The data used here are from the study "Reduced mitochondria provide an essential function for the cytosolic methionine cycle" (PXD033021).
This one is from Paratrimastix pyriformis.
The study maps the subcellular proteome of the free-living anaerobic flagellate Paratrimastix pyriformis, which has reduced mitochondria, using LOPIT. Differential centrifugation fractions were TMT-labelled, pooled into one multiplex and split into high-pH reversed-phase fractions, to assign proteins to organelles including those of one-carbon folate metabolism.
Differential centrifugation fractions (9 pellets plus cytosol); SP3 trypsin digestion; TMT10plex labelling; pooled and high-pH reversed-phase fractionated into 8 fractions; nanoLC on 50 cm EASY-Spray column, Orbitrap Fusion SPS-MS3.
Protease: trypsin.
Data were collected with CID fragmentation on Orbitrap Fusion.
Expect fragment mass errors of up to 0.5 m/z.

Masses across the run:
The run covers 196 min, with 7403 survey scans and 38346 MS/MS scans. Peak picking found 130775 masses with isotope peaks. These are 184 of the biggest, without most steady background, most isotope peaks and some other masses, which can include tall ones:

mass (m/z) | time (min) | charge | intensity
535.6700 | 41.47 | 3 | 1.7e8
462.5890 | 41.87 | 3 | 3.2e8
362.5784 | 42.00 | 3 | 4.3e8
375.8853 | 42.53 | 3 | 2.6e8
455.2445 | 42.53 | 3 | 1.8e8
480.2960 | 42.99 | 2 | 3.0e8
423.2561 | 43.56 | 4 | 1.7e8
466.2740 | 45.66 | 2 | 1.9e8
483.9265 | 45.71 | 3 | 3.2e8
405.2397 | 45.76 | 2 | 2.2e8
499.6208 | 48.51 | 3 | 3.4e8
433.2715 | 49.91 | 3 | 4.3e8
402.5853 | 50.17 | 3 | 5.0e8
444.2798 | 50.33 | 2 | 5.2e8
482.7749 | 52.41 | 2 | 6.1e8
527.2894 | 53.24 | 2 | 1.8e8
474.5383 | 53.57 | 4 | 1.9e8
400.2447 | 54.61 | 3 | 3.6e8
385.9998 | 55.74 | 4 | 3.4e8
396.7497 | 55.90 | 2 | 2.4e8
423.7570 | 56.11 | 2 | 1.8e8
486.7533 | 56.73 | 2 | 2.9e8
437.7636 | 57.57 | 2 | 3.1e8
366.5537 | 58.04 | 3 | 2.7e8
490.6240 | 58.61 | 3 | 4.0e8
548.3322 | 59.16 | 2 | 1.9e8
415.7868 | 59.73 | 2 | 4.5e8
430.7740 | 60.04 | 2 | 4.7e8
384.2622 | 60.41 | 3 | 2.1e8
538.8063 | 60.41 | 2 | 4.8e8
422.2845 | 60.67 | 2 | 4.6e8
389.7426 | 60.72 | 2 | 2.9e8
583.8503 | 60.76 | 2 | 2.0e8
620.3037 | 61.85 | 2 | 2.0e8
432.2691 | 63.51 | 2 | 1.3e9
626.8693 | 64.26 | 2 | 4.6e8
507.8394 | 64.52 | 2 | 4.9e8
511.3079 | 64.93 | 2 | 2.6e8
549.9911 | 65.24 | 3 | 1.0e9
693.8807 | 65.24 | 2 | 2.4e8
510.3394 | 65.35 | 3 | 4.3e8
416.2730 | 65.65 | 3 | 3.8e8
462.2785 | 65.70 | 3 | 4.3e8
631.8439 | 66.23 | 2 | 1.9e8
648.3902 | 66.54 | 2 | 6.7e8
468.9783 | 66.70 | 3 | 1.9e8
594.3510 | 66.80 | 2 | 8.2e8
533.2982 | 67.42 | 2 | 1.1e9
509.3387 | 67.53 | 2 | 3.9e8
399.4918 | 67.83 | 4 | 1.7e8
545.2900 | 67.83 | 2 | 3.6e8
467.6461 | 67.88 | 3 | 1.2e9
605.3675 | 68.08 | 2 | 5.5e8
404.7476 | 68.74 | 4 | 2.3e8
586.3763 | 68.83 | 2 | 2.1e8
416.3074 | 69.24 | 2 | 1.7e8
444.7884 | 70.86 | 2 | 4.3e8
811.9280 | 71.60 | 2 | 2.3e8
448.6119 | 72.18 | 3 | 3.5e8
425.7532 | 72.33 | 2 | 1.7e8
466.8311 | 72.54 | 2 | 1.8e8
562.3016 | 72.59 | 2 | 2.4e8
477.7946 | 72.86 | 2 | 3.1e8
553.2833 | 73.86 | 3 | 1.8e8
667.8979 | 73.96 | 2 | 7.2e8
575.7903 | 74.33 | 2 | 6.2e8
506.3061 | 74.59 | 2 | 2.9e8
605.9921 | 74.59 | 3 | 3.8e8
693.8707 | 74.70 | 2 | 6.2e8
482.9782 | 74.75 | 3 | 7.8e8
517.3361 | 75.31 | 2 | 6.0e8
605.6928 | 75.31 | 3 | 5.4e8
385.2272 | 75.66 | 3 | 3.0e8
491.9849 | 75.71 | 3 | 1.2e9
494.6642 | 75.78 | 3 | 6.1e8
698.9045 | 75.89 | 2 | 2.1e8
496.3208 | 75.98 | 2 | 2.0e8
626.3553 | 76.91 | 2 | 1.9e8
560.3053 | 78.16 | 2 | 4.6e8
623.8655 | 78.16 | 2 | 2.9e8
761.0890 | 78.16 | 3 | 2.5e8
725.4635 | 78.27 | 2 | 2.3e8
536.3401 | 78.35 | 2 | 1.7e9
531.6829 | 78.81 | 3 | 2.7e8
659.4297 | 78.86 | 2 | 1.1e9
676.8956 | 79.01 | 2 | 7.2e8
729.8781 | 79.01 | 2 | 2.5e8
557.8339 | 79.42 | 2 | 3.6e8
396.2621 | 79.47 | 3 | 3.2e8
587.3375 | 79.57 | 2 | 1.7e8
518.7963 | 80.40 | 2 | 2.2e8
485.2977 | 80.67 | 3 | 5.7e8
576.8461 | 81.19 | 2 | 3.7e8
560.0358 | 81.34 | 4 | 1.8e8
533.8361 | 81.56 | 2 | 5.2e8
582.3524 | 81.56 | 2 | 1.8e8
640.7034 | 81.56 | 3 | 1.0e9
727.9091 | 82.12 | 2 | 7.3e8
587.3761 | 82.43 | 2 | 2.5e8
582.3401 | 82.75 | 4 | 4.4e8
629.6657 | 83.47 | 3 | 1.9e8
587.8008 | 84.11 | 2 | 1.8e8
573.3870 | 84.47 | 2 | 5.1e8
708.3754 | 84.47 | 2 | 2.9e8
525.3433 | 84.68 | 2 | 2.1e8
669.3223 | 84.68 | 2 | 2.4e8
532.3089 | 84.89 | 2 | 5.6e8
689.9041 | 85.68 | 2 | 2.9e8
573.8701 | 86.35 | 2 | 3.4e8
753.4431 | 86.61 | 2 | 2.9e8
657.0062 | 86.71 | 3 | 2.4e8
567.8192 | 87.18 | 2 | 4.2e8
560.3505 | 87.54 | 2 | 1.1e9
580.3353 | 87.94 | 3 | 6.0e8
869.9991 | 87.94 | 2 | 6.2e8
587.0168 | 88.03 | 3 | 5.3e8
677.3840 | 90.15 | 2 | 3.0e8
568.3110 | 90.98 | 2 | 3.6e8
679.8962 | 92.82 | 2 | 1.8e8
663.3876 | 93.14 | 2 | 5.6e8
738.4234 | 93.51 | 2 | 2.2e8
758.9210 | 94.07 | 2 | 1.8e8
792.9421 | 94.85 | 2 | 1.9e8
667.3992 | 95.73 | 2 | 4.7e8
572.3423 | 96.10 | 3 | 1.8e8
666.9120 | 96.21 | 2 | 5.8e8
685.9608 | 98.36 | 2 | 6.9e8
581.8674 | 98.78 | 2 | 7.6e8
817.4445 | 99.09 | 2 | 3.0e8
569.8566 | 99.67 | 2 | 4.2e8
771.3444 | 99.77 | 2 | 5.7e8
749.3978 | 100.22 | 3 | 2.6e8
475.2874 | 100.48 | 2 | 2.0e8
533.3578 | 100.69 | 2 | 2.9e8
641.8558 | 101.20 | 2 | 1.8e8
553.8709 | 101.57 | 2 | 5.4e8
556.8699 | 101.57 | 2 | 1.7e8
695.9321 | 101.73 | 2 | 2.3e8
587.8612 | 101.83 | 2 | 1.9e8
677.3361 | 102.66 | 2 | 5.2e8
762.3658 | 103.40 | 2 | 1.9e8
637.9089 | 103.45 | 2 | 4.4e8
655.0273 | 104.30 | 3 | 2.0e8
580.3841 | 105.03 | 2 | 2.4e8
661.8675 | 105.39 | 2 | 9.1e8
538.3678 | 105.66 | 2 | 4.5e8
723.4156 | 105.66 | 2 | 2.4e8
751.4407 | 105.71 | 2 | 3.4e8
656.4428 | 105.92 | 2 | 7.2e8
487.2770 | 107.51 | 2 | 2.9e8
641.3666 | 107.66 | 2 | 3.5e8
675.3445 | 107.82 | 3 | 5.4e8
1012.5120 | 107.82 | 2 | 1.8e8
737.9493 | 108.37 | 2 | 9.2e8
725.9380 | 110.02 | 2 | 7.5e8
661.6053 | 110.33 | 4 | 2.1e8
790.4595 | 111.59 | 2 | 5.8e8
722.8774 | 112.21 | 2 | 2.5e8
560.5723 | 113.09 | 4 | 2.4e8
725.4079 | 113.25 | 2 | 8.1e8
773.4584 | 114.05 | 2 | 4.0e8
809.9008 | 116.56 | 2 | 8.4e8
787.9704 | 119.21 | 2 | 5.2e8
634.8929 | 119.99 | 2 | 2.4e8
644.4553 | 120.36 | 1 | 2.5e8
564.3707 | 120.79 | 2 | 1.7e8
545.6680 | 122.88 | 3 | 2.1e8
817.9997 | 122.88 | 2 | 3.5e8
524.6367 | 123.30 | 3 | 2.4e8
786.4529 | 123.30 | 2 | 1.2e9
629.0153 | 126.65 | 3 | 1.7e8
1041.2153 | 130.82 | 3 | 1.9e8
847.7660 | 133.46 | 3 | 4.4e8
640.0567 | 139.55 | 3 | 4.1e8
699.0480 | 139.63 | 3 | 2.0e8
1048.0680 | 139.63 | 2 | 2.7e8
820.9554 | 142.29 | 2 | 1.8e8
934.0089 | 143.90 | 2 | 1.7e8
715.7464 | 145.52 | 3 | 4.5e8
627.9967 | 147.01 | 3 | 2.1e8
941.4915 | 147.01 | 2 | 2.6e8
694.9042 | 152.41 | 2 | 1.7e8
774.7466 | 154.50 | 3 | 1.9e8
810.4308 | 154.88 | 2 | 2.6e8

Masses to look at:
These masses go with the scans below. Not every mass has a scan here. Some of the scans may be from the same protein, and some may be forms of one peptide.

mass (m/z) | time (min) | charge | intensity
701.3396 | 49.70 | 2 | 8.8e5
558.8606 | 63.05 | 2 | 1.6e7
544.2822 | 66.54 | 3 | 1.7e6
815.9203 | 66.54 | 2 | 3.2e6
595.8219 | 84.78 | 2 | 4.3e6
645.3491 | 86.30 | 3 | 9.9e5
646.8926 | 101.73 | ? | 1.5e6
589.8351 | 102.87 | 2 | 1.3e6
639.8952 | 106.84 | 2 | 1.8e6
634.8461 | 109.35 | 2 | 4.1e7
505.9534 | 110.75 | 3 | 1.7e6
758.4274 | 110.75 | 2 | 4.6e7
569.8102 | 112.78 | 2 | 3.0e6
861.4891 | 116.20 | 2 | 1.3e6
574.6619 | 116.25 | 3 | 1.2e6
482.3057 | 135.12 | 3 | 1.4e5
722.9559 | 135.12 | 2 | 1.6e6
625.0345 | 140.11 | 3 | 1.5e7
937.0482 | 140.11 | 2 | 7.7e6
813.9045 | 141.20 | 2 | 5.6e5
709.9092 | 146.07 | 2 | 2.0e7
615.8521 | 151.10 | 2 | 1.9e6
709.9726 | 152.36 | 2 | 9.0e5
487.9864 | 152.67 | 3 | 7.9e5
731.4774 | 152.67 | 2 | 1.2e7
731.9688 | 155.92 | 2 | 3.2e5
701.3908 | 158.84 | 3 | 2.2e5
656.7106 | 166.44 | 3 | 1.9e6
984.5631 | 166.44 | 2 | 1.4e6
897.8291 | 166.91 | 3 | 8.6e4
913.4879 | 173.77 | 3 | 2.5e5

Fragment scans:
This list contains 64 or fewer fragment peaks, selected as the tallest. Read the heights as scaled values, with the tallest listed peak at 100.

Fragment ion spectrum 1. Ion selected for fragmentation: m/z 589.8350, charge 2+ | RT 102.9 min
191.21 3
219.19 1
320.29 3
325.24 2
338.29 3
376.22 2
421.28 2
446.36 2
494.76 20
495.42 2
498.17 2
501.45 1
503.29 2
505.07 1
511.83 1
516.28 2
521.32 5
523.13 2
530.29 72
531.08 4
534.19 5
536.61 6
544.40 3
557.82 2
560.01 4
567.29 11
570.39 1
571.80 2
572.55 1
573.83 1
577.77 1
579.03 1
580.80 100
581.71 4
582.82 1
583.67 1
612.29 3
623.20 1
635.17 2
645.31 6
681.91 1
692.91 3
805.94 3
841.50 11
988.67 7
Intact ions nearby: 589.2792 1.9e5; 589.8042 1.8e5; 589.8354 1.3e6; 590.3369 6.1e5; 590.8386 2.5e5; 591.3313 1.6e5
Explained peaks: 191.21 y2; 338.29 y3; 534.19 y5; 544.40 b3; 645.31 b4; 841.50 b6; 988.67 b7; 320.29 y3-H2O; 580.80 p-H2O^2+
Putative peptide: (tmt)-VSQTPVFAT
Est. probability: 98%
Other possibilities: none close
Source protein: Clathrin heavy chain (PAPYR_10260, A0ABQ8U846)

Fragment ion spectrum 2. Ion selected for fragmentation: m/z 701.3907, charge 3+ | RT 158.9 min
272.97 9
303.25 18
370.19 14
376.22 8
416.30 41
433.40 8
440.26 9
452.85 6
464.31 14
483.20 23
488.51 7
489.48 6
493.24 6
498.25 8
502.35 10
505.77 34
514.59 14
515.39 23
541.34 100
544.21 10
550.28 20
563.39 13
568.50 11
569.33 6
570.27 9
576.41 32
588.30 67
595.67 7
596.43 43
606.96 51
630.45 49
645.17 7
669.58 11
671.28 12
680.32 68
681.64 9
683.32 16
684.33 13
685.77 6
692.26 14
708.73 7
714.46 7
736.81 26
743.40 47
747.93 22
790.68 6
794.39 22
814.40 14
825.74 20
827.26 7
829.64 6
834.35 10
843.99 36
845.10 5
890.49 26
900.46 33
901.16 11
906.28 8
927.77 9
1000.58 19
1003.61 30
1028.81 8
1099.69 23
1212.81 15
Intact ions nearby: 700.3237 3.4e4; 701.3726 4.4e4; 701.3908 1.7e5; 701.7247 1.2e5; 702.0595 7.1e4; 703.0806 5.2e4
Explained peaks: 303.25 y2; 416.30 y3; 515.39 y4; 630.45 y5; 743.40 y6; 890.49 y7; 1003.61 y8; 502.35 y8^2+; 645.17 y11^2+; 464.31 b6^2+; 1099.69 b8; 550.28 b8^2+; 1212.81 b9; 606.96 b9^2+; 680.32 b10^2+; 736.81 b11^2+; 794.39 b12^2+; 843.99 b13^2+; 900.46 b14^2+; 498.25 y4-NH3; 493.24 y8-H2O^2+; 541.34 b8-H2O^2+; 1000.58 a7; 588.30 b3 or y10^2+; 814.40 b5 or y14^2+
Putative peptide: (tmt)-NMIPELTALM(ox)IDVLQR
Est. probability: 99%
Other possibilities: none close
Source protein: Clathrin heavy chain (PAPYR_10260, A0ABQ8U846)

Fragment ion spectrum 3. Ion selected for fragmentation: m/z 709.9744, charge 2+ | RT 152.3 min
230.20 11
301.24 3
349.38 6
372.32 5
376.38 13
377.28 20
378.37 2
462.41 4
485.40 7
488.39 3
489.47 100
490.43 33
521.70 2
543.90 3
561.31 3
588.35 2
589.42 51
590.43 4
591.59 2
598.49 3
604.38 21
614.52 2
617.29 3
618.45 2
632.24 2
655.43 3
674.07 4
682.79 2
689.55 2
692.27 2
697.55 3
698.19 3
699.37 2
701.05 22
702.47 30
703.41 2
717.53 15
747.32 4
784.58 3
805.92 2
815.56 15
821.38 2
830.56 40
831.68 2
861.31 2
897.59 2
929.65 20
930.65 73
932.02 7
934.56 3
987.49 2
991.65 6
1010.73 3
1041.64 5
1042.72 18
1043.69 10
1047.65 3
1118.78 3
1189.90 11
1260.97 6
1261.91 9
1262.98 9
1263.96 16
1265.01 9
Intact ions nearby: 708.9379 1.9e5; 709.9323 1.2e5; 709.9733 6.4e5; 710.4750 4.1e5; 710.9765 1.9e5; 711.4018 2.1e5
Explained peaks: 376.38 y1; 489.47 y2; 604.38 y3; 717.53 y4; 830.56 y5; 929.65 y6; 1042.72 y7; 377.28 b1; 589.42 b3; 702.47 b4; 815.56 b5; 930.65 b6; 349.38 a1; 462.41 a2; 701.05 p-H2O^2+; 378.37 b1 isotope; 590.43 b3 isotope; 703.41 b4 isotope; 831.68 y5 isotope
Putative peptide: (tmt)-FLVIIDLK(tmt)
Est. probability: 99%
Other possibilities: none close
Source protein: Clathrin heavy chain (PAPYR_10260, A0ABQ8U846)

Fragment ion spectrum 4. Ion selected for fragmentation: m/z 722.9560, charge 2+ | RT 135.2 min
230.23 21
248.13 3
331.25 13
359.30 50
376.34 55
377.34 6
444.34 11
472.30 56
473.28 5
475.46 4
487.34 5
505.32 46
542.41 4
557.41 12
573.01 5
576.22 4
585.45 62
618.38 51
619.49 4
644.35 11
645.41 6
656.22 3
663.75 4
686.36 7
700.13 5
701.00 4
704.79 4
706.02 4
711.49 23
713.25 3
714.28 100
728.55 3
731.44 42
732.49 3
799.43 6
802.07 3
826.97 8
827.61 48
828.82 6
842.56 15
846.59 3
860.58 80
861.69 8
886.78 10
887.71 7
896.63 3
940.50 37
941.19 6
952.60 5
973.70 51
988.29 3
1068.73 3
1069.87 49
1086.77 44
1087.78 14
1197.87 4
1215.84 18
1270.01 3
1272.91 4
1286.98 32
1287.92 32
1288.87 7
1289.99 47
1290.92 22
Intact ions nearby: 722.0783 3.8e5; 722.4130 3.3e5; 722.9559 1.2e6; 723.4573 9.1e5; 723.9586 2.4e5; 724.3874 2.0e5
Explained peaks: 376.34 y1; 505.32 y2; 618.38 y3; 731.44 y4; 860.58 y5; 973.70 y6; 1086.77 y7; 359.30 b1; 472.30 b2; 585.45 b3; 827.61 b5; 940.50 b6; 842.56 y5-H2O; 1068.73 y7-H2O; 331.25 a1; 444.34 a2; 557.41 a3; 714.28 p-H2O^2+; 377.34 y1 isotope; 473.28 b2 isotope; 619.49 y3 isotope; 732.49 y4 isotope; 861.69 y5 isotope; 1087.78 y7 isotope
Putative peptide: (tmt)-ELIELLEK(tmt)
Est. probability: 99%
Other possibilities: none close
Source protein: Clathrin heavy chain (PAPYR_10260, A0ABQ8U846)

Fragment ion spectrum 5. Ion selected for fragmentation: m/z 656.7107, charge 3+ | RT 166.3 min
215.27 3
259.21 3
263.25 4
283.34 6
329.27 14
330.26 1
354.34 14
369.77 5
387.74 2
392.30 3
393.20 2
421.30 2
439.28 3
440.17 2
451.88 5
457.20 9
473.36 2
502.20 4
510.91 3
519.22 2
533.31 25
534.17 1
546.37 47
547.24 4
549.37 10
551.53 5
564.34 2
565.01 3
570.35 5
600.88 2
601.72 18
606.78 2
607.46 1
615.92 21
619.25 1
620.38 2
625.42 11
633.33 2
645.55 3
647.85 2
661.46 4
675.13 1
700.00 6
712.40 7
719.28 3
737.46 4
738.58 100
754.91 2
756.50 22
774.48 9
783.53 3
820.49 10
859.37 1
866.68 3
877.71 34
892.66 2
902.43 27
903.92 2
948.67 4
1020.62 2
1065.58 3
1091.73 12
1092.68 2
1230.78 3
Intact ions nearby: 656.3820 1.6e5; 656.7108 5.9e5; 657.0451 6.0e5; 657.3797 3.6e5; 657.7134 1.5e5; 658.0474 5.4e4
Explained peaks: 329.27 y2; 457.20 y3; 570.35 y4; 877.71 y7; 948.67 y8; 1230.78 y11; 625.42 b4; 738.58 b5; 892.66 b7; 510.91 b8^2+; 1091.73 b9; 546.37 b9^2+; 700.00 b12^2+; 756.50 b13^2+; 820.49 b14^2+; 902.43 b15^2+; 439.28 y3-H2O; 1092.68 b9 isotope
Putative peptide: (tmt)-QAPVIPGQAPPLIQYF
Est. probability: 99%
Other possibilities: none close
Source protein: Clathrin heavy chain (PAPYR_10260, A0ABQ8U846)

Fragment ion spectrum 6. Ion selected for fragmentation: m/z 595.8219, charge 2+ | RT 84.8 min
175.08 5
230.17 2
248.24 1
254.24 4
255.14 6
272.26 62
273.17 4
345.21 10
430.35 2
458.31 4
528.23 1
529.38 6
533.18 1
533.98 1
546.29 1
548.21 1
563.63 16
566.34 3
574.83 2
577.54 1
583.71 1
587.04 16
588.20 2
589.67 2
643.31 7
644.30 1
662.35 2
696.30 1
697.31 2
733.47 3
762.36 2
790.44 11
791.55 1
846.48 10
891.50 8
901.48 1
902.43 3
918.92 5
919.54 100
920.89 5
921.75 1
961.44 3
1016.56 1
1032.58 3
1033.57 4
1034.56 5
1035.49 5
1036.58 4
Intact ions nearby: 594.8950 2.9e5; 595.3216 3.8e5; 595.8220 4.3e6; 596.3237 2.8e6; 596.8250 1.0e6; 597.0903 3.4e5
Explained peaks: 175.08 y1; 272.26 y2; 733.47 y6; 846.48 y7; 345.21 b1; 458.31 b2; 529.38 b3; 643.31 b4; 790.44 b5; 919.54 b6; 1016.56 b7; 254.24 y2-H2O; 255.14 y2-NH3; 901.48 b6-H2O; 902.43 b6-NH3; 430.35 a2; 762.36 a5; 891.50 a6; 587.04 p-H2O^2+; 791.55 b5 isotope
Putative peptide: (tmt)-DLANFEPR
Est. probability: 99%
Other possibilities: none close
Source protein: Clathrin heavy chain (PAPYR_10260, A0ABQ8U846)

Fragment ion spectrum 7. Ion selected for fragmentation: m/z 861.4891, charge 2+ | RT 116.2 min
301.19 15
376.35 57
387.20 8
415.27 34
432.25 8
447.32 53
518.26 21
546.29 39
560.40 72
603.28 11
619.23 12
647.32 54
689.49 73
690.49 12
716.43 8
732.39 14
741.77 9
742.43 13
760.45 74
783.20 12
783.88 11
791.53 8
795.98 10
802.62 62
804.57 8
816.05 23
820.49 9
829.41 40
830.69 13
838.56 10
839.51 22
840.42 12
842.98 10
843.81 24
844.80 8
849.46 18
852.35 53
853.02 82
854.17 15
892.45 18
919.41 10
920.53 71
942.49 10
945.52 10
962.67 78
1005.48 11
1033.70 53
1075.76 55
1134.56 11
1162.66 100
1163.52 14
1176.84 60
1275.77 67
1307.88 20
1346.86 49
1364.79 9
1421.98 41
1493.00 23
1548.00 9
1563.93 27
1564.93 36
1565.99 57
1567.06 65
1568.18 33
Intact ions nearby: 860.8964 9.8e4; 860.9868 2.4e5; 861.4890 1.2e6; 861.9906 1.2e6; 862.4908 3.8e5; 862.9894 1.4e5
Explained peaks: 376.35 y1; 447.32 y2; 560.40 y3; 689.49 y4; 802.62 y5; 962.67 y6; 1075.76 y7; 1176.84 y8; 1307.88 y9; 1421.98 y10; 301.19 b1; 415.27 b2; 546.29 b3; 647.32 b4; 760.45 b5; 920.53 b6; 1033.70 b7; 1162.66 b8; 1275.77 b9; 1346.86 b10; 945.52 y6-NH3; 742.43 b5-H2O; 387.20 a2; 518.26 a3; 852.35 p-H2O^2+; 690.49 y4 isotope; 1163.52 b8 isotope
Putative peptide: (tmt)-ANMTLC(cam)IEIAK(tmt)
Est. probability: 99%
Other possibilities: none close
Source protein: Clathrin heavy chain (PAPYR_10260, A0ABQ8U846)

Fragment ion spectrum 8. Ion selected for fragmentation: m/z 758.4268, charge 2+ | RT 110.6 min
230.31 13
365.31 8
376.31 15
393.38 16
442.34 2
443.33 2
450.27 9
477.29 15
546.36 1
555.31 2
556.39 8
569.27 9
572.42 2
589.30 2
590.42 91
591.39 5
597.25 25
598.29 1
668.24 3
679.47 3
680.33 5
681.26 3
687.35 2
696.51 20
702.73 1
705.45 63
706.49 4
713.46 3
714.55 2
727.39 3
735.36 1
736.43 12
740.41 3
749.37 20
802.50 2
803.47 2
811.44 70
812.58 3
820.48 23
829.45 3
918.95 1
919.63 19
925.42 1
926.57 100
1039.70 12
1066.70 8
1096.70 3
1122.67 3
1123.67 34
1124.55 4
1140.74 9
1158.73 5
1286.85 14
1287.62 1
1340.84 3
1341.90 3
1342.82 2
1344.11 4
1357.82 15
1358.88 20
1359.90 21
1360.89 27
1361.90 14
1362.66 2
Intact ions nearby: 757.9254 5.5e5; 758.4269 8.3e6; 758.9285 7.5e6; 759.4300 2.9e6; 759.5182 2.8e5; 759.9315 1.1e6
Explained peaks: 376.31 y1; 477.29 y2; 590.42 y3; 705.45 y4; 820.48 y5; 919.63 y6; 1066.70 y7; 1123.67 y8; 393.38 b1; 450.27 b2; 597.25 b3; 696.51 b4; 811.44 b5; 926.57 b6; 1039.70 b7; 1140.74 b8; 572.42 y3-H2O; 687.35 y4-H2O; 1122.67 b8-H2O; 365.31 a1; 569.27 a3; 749.37 p-H2O^2+; 591.39 y3 isotope; 598.29 b3 isotope; 706.49 y4 isotope; 812.58 b5 isotope; 1124.55 y8 isotope
Putative peptide: (tmt)-YGFVDDLTK(tmt)
Est. probability: 99%
Other possibilities: none close
Source protein: Clathrin heavy chain (PAPYR_10260, A0ABQ8U846)

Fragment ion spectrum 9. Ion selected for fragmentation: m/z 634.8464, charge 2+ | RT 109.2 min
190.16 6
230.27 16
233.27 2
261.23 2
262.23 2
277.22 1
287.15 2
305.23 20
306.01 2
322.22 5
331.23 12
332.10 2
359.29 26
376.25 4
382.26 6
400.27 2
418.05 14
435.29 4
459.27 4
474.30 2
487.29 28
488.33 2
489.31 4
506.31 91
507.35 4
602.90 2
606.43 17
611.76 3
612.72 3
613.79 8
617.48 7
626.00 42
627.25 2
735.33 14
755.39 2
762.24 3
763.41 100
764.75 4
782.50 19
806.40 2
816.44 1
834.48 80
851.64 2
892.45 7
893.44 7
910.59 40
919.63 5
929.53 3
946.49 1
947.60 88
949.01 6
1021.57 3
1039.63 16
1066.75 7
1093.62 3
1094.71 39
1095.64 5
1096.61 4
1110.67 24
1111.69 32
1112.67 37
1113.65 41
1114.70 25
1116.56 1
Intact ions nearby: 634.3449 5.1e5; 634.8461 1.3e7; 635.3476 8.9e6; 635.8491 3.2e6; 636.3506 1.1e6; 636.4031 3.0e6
Explained peaks: 322.22 y2; 435.29 y3; 506.31 y4; 782.50 y6; 910.59 y7; 359.29 b1; 487.29 b2; 763.41 b4; 834.48 b5; 947.60 b6; 1094.71 b7; 305.23 y2-NH3; 489.31 y4-NH3; 892.45 y7-H2O; 816.44 b5-H2O; 929.53 b6-H2O; 331.23 a1; 459.27 a2; 606.43 a3; 919.63 a6; 626.00 p-H2O^2+; 507.35 y4 isotope; 1095.64 b7 isotope
Putative peptide: (tmt)-EQFEALFR
Est. probability: 99%
Other possibilities: none close
Source protein: Clathrin heavy chain (PAPYR_10260, A0ABQ8U846)

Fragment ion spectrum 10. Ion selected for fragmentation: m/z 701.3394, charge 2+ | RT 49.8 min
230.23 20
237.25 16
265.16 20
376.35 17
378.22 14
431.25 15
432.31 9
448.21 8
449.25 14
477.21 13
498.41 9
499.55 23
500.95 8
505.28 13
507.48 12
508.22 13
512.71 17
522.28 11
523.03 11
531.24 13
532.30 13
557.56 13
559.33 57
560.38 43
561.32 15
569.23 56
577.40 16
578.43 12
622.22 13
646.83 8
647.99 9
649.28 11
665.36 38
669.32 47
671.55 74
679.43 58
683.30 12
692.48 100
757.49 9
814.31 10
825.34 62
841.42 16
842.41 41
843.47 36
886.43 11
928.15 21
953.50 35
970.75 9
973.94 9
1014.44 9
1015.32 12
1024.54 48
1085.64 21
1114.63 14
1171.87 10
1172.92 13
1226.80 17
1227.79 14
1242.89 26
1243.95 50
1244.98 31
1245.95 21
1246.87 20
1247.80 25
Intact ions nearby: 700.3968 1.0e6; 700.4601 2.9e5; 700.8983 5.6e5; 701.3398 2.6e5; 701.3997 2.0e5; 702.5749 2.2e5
Explained peaks: 376.35 y1; 505.28 y2; 665.36 y3; 825.34 y4; 953.50 y5; 1024.54 y6; 569.23 y7^2+; 265.16 b2; 378.22 b3; 449.25 b4; 577.40 b5; 431.25 b4-H2O; 559.33 b5-H2O; 237.25 a2; 692.48 p-H2O^2+
Putative peptide: TYIAQC(cam)C(cam)EK(tmt)
Est. probability: 99%
Other possibilities: none close
Source protein: Clathrin heavy chain (PAPYR_10260, A0ABQ8U846)

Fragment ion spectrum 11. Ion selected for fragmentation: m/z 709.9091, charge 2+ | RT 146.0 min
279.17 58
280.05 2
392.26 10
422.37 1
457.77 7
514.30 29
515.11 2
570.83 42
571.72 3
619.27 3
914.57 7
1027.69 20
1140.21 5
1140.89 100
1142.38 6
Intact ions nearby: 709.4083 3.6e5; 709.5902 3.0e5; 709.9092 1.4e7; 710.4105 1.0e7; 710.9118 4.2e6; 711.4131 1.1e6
Explained peaks: 279.17 y2; 392.26 y3; 914.57 b7; 1027.69 b8; 1140.89 b9
Putative peptide: (tmt)-LQVDSAAIIPY
Est. probability: 90%
Other possibilities: none close
Source protein: Clathrin heavy chain (PAPYR_10260, A0ABQ8U846)

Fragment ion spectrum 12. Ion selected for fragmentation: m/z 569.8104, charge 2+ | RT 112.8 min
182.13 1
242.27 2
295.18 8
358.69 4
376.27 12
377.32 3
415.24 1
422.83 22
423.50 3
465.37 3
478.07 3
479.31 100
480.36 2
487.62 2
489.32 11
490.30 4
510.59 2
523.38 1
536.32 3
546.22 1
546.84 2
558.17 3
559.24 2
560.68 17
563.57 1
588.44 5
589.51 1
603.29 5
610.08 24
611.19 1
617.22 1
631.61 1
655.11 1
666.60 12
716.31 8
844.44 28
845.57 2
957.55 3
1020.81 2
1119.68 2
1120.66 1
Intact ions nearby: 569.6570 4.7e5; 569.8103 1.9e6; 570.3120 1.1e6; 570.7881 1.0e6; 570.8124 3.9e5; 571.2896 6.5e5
Explained peaks: 295.18 y2; 536.32 y4; 415.24 b2; 603.29 b4; 716.31 b5; 844.44 b6; 957.55 b7; 560.68 p-H2O^2+; 845.57 b6 isotope
Putative peptide: (tmt)-GQGMIQIY
Est. probability: 99%
Other possibilities: none close
Source protein: Clathrin heavy chain (PAPYR_10260, A0ABQ8U846)

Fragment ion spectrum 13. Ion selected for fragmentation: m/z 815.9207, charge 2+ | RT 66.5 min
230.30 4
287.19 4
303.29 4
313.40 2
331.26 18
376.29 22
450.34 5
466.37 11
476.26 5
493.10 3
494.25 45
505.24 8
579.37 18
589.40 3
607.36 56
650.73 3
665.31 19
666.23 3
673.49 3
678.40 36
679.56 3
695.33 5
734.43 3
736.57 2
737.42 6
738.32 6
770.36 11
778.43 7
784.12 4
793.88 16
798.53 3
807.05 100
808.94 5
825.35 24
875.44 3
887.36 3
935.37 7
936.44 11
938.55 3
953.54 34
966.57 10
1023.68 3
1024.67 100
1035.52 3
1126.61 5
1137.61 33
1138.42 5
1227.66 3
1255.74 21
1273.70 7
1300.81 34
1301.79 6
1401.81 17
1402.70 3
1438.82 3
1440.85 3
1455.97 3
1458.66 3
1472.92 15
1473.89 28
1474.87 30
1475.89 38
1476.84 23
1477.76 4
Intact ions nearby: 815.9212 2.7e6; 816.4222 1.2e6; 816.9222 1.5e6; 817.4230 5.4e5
Relative to scan 10, this peptide measures about 229.16 Da heavier. Shared peaks include scan 10's y1, y2, y3, y4, y5 and y6. Shifted by that mass: that scan's b2 to 494.25, b3 to 607.36, b4 to 678.40.
Explained peaks: 376.29 y1; 505.24 y2; 665.31 y3; 825.35 y4; 953.54 y5; 1024.67 y6; 1137.61 y7; 1300.81 y8; 331.26 b1; 494.25 b2; 607.36 b3; 678.40 b4; 966.57 b6; 1126.61 b7; 1255.74 b8; 935.37 y5-H2O; 936.44 y5-NH3; 476.26 b2-H2O; 589.40 b3-H2O; 303.29 a1; 466.37 a2; 579.37 a3; 778.43 a5; 938.55 a6; 1227.66 a8; 807.05 p-H2O^2+; 666.23 y3 isotope; 679.56 b4 isotope; 1138.42 y7 isotope; 1301.79 y8 isotope
Putative peptide: (tmt)-TYIAQC(cam)C(cam)EK(tmt)
Est. probability: 99%
Other possibilities: none close
Source protein: Clathrin heavy chain (PAPYR_10260, A0ABQ8U846)

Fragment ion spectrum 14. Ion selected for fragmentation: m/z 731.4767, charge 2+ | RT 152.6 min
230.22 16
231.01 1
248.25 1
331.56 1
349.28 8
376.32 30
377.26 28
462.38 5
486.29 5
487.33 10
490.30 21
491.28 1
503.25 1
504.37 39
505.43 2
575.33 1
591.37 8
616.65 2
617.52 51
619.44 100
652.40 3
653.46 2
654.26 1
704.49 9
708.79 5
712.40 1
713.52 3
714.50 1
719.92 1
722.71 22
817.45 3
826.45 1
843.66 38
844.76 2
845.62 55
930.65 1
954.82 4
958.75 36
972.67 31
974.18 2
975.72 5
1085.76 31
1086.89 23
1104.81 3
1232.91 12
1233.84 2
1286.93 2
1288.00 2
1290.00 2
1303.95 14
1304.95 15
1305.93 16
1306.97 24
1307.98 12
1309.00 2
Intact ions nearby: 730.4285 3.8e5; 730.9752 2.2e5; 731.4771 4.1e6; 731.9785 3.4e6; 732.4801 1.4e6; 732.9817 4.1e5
Explained peaks: 376.32 y1; 504.37 y2; 617.52 y3; 843.66 y5; 972.67 y6; 1085.76 y7; 377.26 b1; 490.30 b2; 619.44 b3; 845.62 b5; 958.75 b6; 486.29 y2-H2O; 713.52 y4-NH3; 954.82 y6-H2O; 349.28 a1; 462.38 a2; 591.37 a3; 704.49 a4; 722.71 p-H2O^2+; 491.28 b2 isotope; 505.43 y2 isotope; 844.76 y5 isotope; 1086.89 y7 isotope
Putative peptide: (tmt)-FLEILLQK(tmt)
Est. probability: 99%
Other possibilities: none close
Source protein: Clathrin heavy chain (PAPYR_10260, A0ABQ8U846)

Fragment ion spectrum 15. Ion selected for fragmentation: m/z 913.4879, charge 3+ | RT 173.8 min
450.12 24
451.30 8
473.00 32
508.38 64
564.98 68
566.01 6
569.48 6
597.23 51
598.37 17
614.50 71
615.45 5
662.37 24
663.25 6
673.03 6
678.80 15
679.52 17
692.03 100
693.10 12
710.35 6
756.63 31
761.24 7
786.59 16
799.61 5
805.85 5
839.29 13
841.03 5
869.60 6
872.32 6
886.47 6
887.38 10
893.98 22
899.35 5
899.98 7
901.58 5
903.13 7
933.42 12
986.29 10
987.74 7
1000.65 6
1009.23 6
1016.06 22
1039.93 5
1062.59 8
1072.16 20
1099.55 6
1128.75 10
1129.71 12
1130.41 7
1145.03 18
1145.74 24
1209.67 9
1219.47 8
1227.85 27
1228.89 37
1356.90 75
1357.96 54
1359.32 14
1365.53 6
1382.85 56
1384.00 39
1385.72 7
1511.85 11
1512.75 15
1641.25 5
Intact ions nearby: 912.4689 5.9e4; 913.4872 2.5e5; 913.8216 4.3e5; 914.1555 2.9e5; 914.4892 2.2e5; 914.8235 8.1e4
Explained peaks: 450.12 y3; 597.23 y4; 710.35 y5; 839.29 y6; 986.29 y7; 1099.55 y8; 1228.89 y9; 1382.85 y11; 692.03 y11^2+; 1511.85 y12; 756.63 y12^2+; 662.37 b4; 887.38 b6; 473.00 b7^2+; 508.38 b8^2+; 1128.75 b9; 564.98 b9^2+; 1227.85 b10; 1356.90 b11; 678.80 b11^2+; 1145.03 b19^2+; 869.60 b6-H2O; 1062.59 b18-H2O^2+; 987.74 a8; 1209.67 b20-H2O^2+ or b10-H2O; 451.30 y3 isotope; 598.37 y4 isotope; 663.25 b4 isotope; 1357.96 b11 isotope; 1384.00 y11 isotope
Putative peptide: (tmt)-LATFPQGALVEPGEIM(ox)ELFFQR
Est. probability: 99%
Other possibilities: none close
Source protein: Clathrin heavy chain (PAPYR_10260, A0ABQ8U846)

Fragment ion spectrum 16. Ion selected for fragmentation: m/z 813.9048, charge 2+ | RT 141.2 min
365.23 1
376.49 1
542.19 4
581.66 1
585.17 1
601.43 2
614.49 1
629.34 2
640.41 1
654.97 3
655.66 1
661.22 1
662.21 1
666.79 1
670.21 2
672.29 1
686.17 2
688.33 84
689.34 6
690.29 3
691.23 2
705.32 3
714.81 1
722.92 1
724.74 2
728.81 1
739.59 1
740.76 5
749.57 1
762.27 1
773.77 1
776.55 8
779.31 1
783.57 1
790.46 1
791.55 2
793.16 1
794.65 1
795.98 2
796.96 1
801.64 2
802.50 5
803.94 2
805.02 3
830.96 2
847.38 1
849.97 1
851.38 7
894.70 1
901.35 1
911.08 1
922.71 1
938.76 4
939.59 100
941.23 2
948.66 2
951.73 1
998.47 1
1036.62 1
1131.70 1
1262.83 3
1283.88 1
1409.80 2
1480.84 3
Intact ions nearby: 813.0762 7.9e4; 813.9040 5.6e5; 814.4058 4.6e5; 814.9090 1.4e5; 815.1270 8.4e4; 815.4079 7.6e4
Explained peaks: 688.33 y6; 851.38 y7; 629.34 b4; 776.55 b5; 939.59 b6; 1262.83 b9; 1409.80 b10; 1480.84 b11; 805.02 p-H2O^2+; 689.34 y6 isotope
Putative peptide: (tmt)-NGDIFYPPEFAQ
Est. probability: 99%
Other possibilities: none close
Source protein: Clathrin heavy chain (PAPYR_10260, A0ABQ8U846)

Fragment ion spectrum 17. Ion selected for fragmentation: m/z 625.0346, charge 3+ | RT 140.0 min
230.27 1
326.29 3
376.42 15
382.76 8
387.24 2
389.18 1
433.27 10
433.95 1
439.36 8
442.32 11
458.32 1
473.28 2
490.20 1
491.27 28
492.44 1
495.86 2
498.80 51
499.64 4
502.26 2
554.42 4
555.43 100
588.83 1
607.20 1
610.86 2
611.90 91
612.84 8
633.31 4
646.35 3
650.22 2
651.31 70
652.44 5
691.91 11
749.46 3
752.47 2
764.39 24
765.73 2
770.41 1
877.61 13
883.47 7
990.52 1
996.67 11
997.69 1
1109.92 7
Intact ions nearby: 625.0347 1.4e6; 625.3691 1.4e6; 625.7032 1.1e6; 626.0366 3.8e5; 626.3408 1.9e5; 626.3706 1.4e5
Explained peaks: 376.42 y1; 491.27 y2; 651.31 y3; 326.29 y3^2+; 764.39 y4; 382.76 y4^2+; 877.61 y5; 439.36 y5^2+; 495.86 y6^2+; 883.47 b6; 442.32 b6^2+; 996.67 b7; 498.80 b7^2+; 1109.92 b8; 611.90 b9^2+; 691.91 b10^2+; 749.46 b11^2+; 633.31 y3-H2O; 752.47 b5-H2O; 433.27 b6-H2O^2+; 555.43 b3 or b8^2+; 492.44 y2 isotope; 652.44 y3 isotope; 997.69 b7 isotope
Putative peptide: (tmt)-IDPQSLIILC(cam)DK(tmt)
Est. probability: 99%
Other possibilities: none close
Source protein: Clathrin heavy chain (PAPYR_10260, A0ABQ8U846)

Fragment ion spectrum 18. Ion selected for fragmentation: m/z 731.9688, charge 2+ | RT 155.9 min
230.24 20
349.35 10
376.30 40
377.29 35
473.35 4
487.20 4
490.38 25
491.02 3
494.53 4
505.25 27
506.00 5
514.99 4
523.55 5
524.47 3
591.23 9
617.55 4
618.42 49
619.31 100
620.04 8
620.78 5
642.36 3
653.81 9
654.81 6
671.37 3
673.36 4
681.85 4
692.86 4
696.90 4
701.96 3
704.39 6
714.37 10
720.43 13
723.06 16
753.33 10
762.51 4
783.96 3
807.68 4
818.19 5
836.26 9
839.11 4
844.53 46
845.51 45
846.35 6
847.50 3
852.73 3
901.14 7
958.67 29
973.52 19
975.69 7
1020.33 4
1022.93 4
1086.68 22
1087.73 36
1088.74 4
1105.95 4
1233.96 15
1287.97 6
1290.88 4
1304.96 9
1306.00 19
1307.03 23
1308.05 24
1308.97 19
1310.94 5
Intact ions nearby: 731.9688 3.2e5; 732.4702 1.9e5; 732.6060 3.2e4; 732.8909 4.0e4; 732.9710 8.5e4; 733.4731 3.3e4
Compared with scan 14, this peptide measures about 0.98 Da heavier. The peaks in common include scan 14's b2, b3, b6 and y1.
Explained peaks: 376.30 y1; 505.25 y2; 618.42 y3; 844.53 y5; 973.52 y6; 1086.68 y7; 490.38 b2; 619.31 b3; 958.67 b6; 1087.73 b7; 349.35 a1; 591.23 a3; 704.39 a4; 714.37 b4-H2O or y4-NH3; 723.06 p-H2O^2+; 1088.74 b7 isotope
Putative peptide: (tmt)-FLEILLQ(deam)K(tmt)
Est. probability: 99%
Other possibilities: none close
Source protein: Clathrin heavy chain (PAPYR_10260, A0ABQ8U846)

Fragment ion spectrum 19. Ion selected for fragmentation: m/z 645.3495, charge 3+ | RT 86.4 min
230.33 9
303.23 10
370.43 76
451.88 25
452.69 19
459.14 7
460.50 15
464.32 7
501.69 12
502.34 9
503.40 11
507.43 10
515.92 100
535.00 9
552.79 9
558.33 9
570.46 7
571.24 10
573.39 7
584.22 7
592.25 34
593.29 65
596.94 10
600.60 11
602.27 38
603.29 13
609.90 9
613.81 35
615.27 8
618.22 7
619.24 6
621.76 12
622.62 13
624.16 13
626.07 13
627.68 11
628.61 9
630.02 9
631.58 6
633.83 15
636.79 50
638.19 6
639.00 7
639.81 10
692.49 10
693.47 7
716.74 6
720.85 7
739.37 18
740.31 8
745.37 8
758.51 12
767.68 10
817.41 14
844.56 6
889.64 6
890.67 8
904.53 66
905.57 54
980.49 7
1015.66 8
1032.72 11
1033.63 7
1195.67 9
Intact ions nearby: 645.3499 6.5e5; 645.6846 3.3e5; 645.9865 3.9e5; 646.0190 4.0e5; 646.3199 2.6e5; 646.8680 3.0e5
Explained peaks: 692.49 y6; 904.53 y8; 1032.72 y9; 1195.67 y10; 716.74 y12^2+; 817.41 y14^2+; 503.40 b3; 602.27 b4; 739.37 b5; 370.43 b5^2+; 451.88 b6^2+; 515.92 b7^2+; 621.76 b9^2+; 767.68 b12^2+; 584.22 b4-H2O; 603.29 b4 isotope; 740.31 b5 isotope; 1033.63 y9 isotope
Putative peptide: (tmt)-ATTVHYQPDYAGLIR
Est. probability: 99%
Other possibilities: none close
Source protein: Clathrin heavy chain (PAPYR_10260, A0ABQ8U846)

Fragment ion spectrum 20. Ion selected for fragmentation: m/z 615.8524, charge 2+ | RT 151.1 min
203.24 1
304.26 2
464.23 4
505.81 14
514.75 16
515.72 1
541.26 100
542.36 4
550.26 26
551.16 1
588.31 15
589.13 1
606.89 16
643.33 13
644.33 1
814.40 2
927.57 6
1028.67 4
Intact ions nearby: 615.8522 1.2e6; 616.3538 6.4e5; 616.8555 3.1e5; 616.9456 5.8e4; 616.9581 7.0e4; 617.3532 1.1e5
Explained peaks: 203.24 y2; 304.26 y3; 643.33 y6; 588.31 b3; 814.40 b5; 927.57 b6; 1028.67 b7; 606.89 p-H2O^2+; 589.13 b3 isotope; 644.33 y6 isotope
Putative peptide: (tmt)-NMIPELTAL
Est. probability: 99%
Other possibilities: none close
Source protein: Clathrin heavy chain (PAPYR_10260, A0ABQ8U846)

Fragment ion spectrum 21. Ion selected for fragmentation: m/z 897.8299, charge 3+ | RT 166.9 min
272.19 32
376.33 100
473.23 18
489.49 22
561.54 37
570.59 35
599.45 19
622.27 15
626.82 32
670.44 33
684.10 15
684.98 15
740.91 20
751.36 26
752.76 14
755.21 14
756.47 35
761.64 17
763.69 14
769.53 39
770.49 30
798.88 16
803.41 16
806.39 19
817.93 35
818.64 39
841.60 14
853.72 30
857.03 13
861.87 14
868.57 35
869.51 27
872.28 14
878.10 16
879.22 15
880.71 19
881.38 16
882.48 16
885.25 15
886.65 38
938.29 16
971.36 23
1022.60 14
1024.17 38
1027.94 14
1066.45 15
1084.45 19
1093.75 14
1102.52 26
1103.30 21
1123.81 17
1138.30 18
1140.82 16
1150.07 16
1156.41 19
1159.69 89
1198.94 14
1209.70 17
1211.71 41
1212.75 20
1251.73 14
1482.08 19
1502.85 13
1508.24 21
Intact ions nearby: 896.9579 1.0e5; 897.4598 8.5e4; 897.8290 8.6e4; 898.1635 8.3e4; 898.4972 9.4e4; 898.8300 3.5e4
Explained peaks: 376.33 y1; 489.49 y2; 1211.71 y8; 670.44 b4; 868.57 b6; 570.59 b9^2+; 626.82 b10^2+; 740.91 b12^2+; 971.36 b16^2+; 769.53 b5 or b13^2+; 1212.75 y8 isotope
Putative peptide: (tmt)-Q(deam)TPIVVGTLLDLGC(cam)NEDFIK(tmt)
Est. probability: 80%
Other possibilities: other - 20%
Source protein: Clathrin heavy chain (PAPYR_10260, A0ABQ8U846), if the peptide is right

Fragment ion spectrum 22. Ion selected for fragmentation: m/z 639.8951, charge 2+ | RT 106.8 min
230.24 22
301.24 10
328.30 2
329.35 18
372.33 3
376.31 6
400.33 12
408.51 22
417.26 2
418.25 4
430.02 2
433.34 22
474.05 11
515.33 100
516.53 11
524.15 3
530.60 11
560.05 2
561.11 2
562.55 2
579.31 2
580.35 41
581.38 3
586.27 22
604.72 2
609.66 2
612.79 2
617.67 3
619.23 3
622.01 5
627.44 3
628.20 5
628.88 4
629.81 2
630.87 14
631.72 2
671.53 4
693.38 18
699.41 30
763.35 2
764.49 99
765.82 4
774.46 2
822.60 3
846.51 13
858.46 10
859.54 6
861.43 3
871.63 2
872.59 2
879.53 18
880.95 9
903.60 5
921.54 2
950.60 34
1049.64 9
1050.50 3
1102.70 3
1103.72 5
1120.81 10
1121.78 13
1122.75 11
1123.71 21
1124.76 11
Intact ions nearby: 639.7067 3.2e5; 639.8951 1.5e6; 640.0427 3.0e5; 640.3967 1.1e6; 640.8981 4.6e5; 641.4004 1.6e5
Explained peaks: 376.31 y1; 433.34 y2; 580.35 y3; 693.38 y4; 764.49 y5; 879.53 y6; 950.60 y7; 329.35 b1; 400.33 b2; 515.33 b3; 586.27 b4; 699.41 b5; 846.51 b6; 903.60 b7; 861.43 y6-H2O; 301.24 a1; 372.33 a2; 671.53 a5; 630.87 p-H2O^2+; 581.38 y3 isotope
Putative peptide: (tmt)-VADAIFGK(tmt)
Est. probability: 99%
Other possibilities: none close
Source protein: Clathrin heavy chain (PAPYR_10260, A0ABQ8U846)

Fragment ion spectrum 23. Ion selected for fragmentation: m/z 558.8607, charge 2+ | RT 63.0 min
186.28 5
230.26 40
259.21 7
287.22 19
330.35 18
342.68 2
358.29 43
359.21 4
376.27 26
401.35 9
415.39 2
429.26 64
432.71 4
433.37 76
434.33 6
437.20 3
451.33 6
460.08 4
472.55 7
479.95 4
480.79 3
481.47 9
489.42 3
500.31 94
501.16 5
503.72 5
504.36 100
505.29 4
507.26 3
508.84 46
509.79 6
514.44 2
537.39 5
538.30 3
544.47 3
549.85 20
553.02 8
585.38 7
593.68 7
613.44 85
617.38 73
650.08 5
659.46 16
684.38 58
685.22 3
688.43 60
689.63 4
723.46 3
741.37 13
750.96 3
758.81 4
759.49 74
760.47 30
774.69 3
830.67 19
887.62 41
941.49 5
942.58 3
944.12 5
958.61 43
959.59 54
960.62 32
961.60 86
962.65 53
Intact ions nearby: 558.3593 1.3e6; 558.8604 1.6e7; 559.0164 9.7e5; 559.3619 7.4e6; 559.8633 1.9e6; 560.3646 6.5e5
Explained peaks: 376.27 y1; 433.37 y2; 504.36 y3; 617.38 y4; 688.43 y5; 759.49 y6; 830.67 y7; 287.22 b1; 429.26 b3; 500.31 b4; 613.44 b5; 684.38 b6; 741.37 b7; 415.39 y2-H2O; 723.46 b7-H2O; 259.21 a1; 330.35 a2; 401.35 a3; 585.38 a5; 358.29 b2 or y1-H2O; 549.85 p-H2O^2+; 434.33 y2 isotope; 501.16 b4 isotope; 505.29 y3 isotope; 685.22 b6 isotope; 760.47 y6 isotope
Putative peptide: (tmt)-GAAALAGK(tmt)
Est. probability: 99%
Other possibilities: none close
Source protein: Clathrin heavy chain (PAPYR_10260, A0ABQ8U846)

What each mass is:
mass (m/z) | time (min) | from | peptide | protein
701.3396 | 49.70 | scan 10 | TYIAQC(cam)C(cam)EK(tmt) | Clathrin heavy chain (A0ABQ8U846)
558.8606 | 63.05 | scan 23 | (tmt)-GAAALAGK(tmt) | Clathrin heavy chain (A0ABQ8U846)
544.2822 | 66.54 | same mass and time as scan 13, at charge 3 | (tmt)-TYIAQC(cam)C(cam)EK(tmt) | Clathrin heavy chain (A0ABQ8U846)
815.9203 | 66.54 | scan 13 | (tmt)-TYIAQC(cam)C(cam)EK(tmt) | Clathrin heavy chain (A0ABQ8U846)
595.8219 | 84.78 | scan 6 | (tmt)-DLANFEPR | Clathrin heavy chain (A0ABQ8U846)
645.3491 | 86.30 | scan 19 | (tmt)-ATTVHYQPDYAGLIR | Clathrin heavy chain (A0ABQ8U846)
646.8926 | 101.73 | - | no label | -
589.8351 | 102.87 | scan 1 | (tmt)-VSQTPVFAT | Clathrin heavy chain (A0ABQ8U846)
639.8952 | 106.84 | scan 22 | (tmt)-VADAIFGK(tmt) | Clathrin heavy chain (A0ABQ8U846)
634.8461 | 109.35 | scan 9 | (tmt)-EQFEALFR | Clathrin heavy chain (A0ABQ8U846)
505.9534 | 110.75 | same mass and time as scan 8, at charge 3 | (tmt)-YGFVDDLTK(tmt) | Clathrin heavy chain (A0ABQ8U846)
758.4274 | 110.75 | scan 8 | (tmt)-YGFVDDLTK(tmt) | Clathrin heavy chain (A0ABQ8U846)
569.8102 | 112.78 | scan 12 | (tmt)-GQGMIQIY | Clathrin heavy chain (A0ABQ8U846)
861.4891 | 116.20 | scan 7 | (tmt)-ANMTLC(cam)IEIAK(tmt) | Clathrin heavy chain (A0ABQ8U846)
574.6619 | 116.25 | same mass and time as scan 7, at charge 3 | (tmt)-ANMTLC(cam)IEIAK(tmt) | Clathrin heavy chain (A0ABQ8U846)
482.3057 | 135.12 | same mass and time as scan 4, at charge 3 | (tmt)-ELIELLEK(tmt) | Clathrin heavy chain (A0ABQ8U846)
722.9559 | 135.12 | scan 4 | (tmt)-ELIELLEK(tmt) | Clathrin heavy chain (A0ABQ8U846)
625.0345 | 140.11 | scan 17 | (tmt)-IDPQSLIILC(cam)DK(tmt) | Clathrin heavy chain (A0ABQ8U846)
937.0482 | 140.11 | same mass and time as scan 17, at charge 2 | (tmt)-IDPQSLIILC(cam)DK(tmt) | Clathrin heavy chain (A0ABQ8U846)
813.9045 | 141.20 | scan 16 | (tmt)-NGDIFYPPEFAQ | Clathrin heavy chain (A0ABQ8U846)
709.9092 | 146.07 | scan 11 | (tmt)-LQVDSAAIIPY | Clathrin heavy chain (A0ABQ8U846)
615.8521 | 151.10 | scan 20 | (tmt)-NMIPELTAL | Clathrin heavy chain (A0ABQ8U846)
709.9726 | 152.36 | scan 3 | (tmt)-FLVIIDLK(tmt) | Clathrin heavy chain (A0ABQ8U846)
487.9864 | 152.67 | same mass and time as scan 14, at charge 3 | (tmt)-FLEILLQK(tmt) | Clathrin heavy chain (A0ABQ8U846)
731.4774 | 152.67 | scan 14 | (tmt)-FLEILLQK(tmt) | Clathrin heavy chain (A0ABQ8U846)
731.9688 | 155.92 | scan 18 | (tmt)-FLEILLQ(deam)K(tmt) | Clathrin heavy chain (A0ABQ8U846)
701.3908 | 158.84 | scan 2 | (tmt)-NMIPELTALM(ox)IDVLQR | Clathrin heavy chain (A0ABQ8U846)
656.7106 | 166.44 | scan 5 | (tmt)-QAPVIPGQAPPLIQYF | Clathrin heavy chain (A0ABQ8U846)
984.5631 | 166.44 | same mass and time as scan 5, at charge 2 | (tmt)-QAPVIPGQAPPLIQYF | Clathrin heavy chain (A0ABQ8U846)
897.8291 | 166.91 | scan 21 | (tmt)-Q(deam)TPIVVGTLLDLGC(cam)NEDFIK(tmt) (uncertain) | Clathrin heavy chain (A0ABQ8U846), if the peptide is right
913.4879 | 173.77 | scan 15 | (tmt)-LATFPQGALVEPGEIM(ox)ELFFQR | Clathrin heavy chain (A0ABQ8U846)

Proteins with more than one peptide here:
- Scans 1, 2, 3, 4, 5, 6, 7, 8, 9, 10, 11, 12, 13, 14, 15, 16, 17, 18, 19, 20, 22 and 23: 20 peptides of Clathrin heavy chain (PAPYR_10260, A0ABQ8U846). These scans cover residues 48-55, 84-91, 239-250, 290-298, 318-328, 357-364, 394-409, 496-510, 519-564, 576-583, 587-594, 603-611, 669-679, 744-751, 762-782 and 997-1004 of its 1696 residues. Scan 21 may belong here too.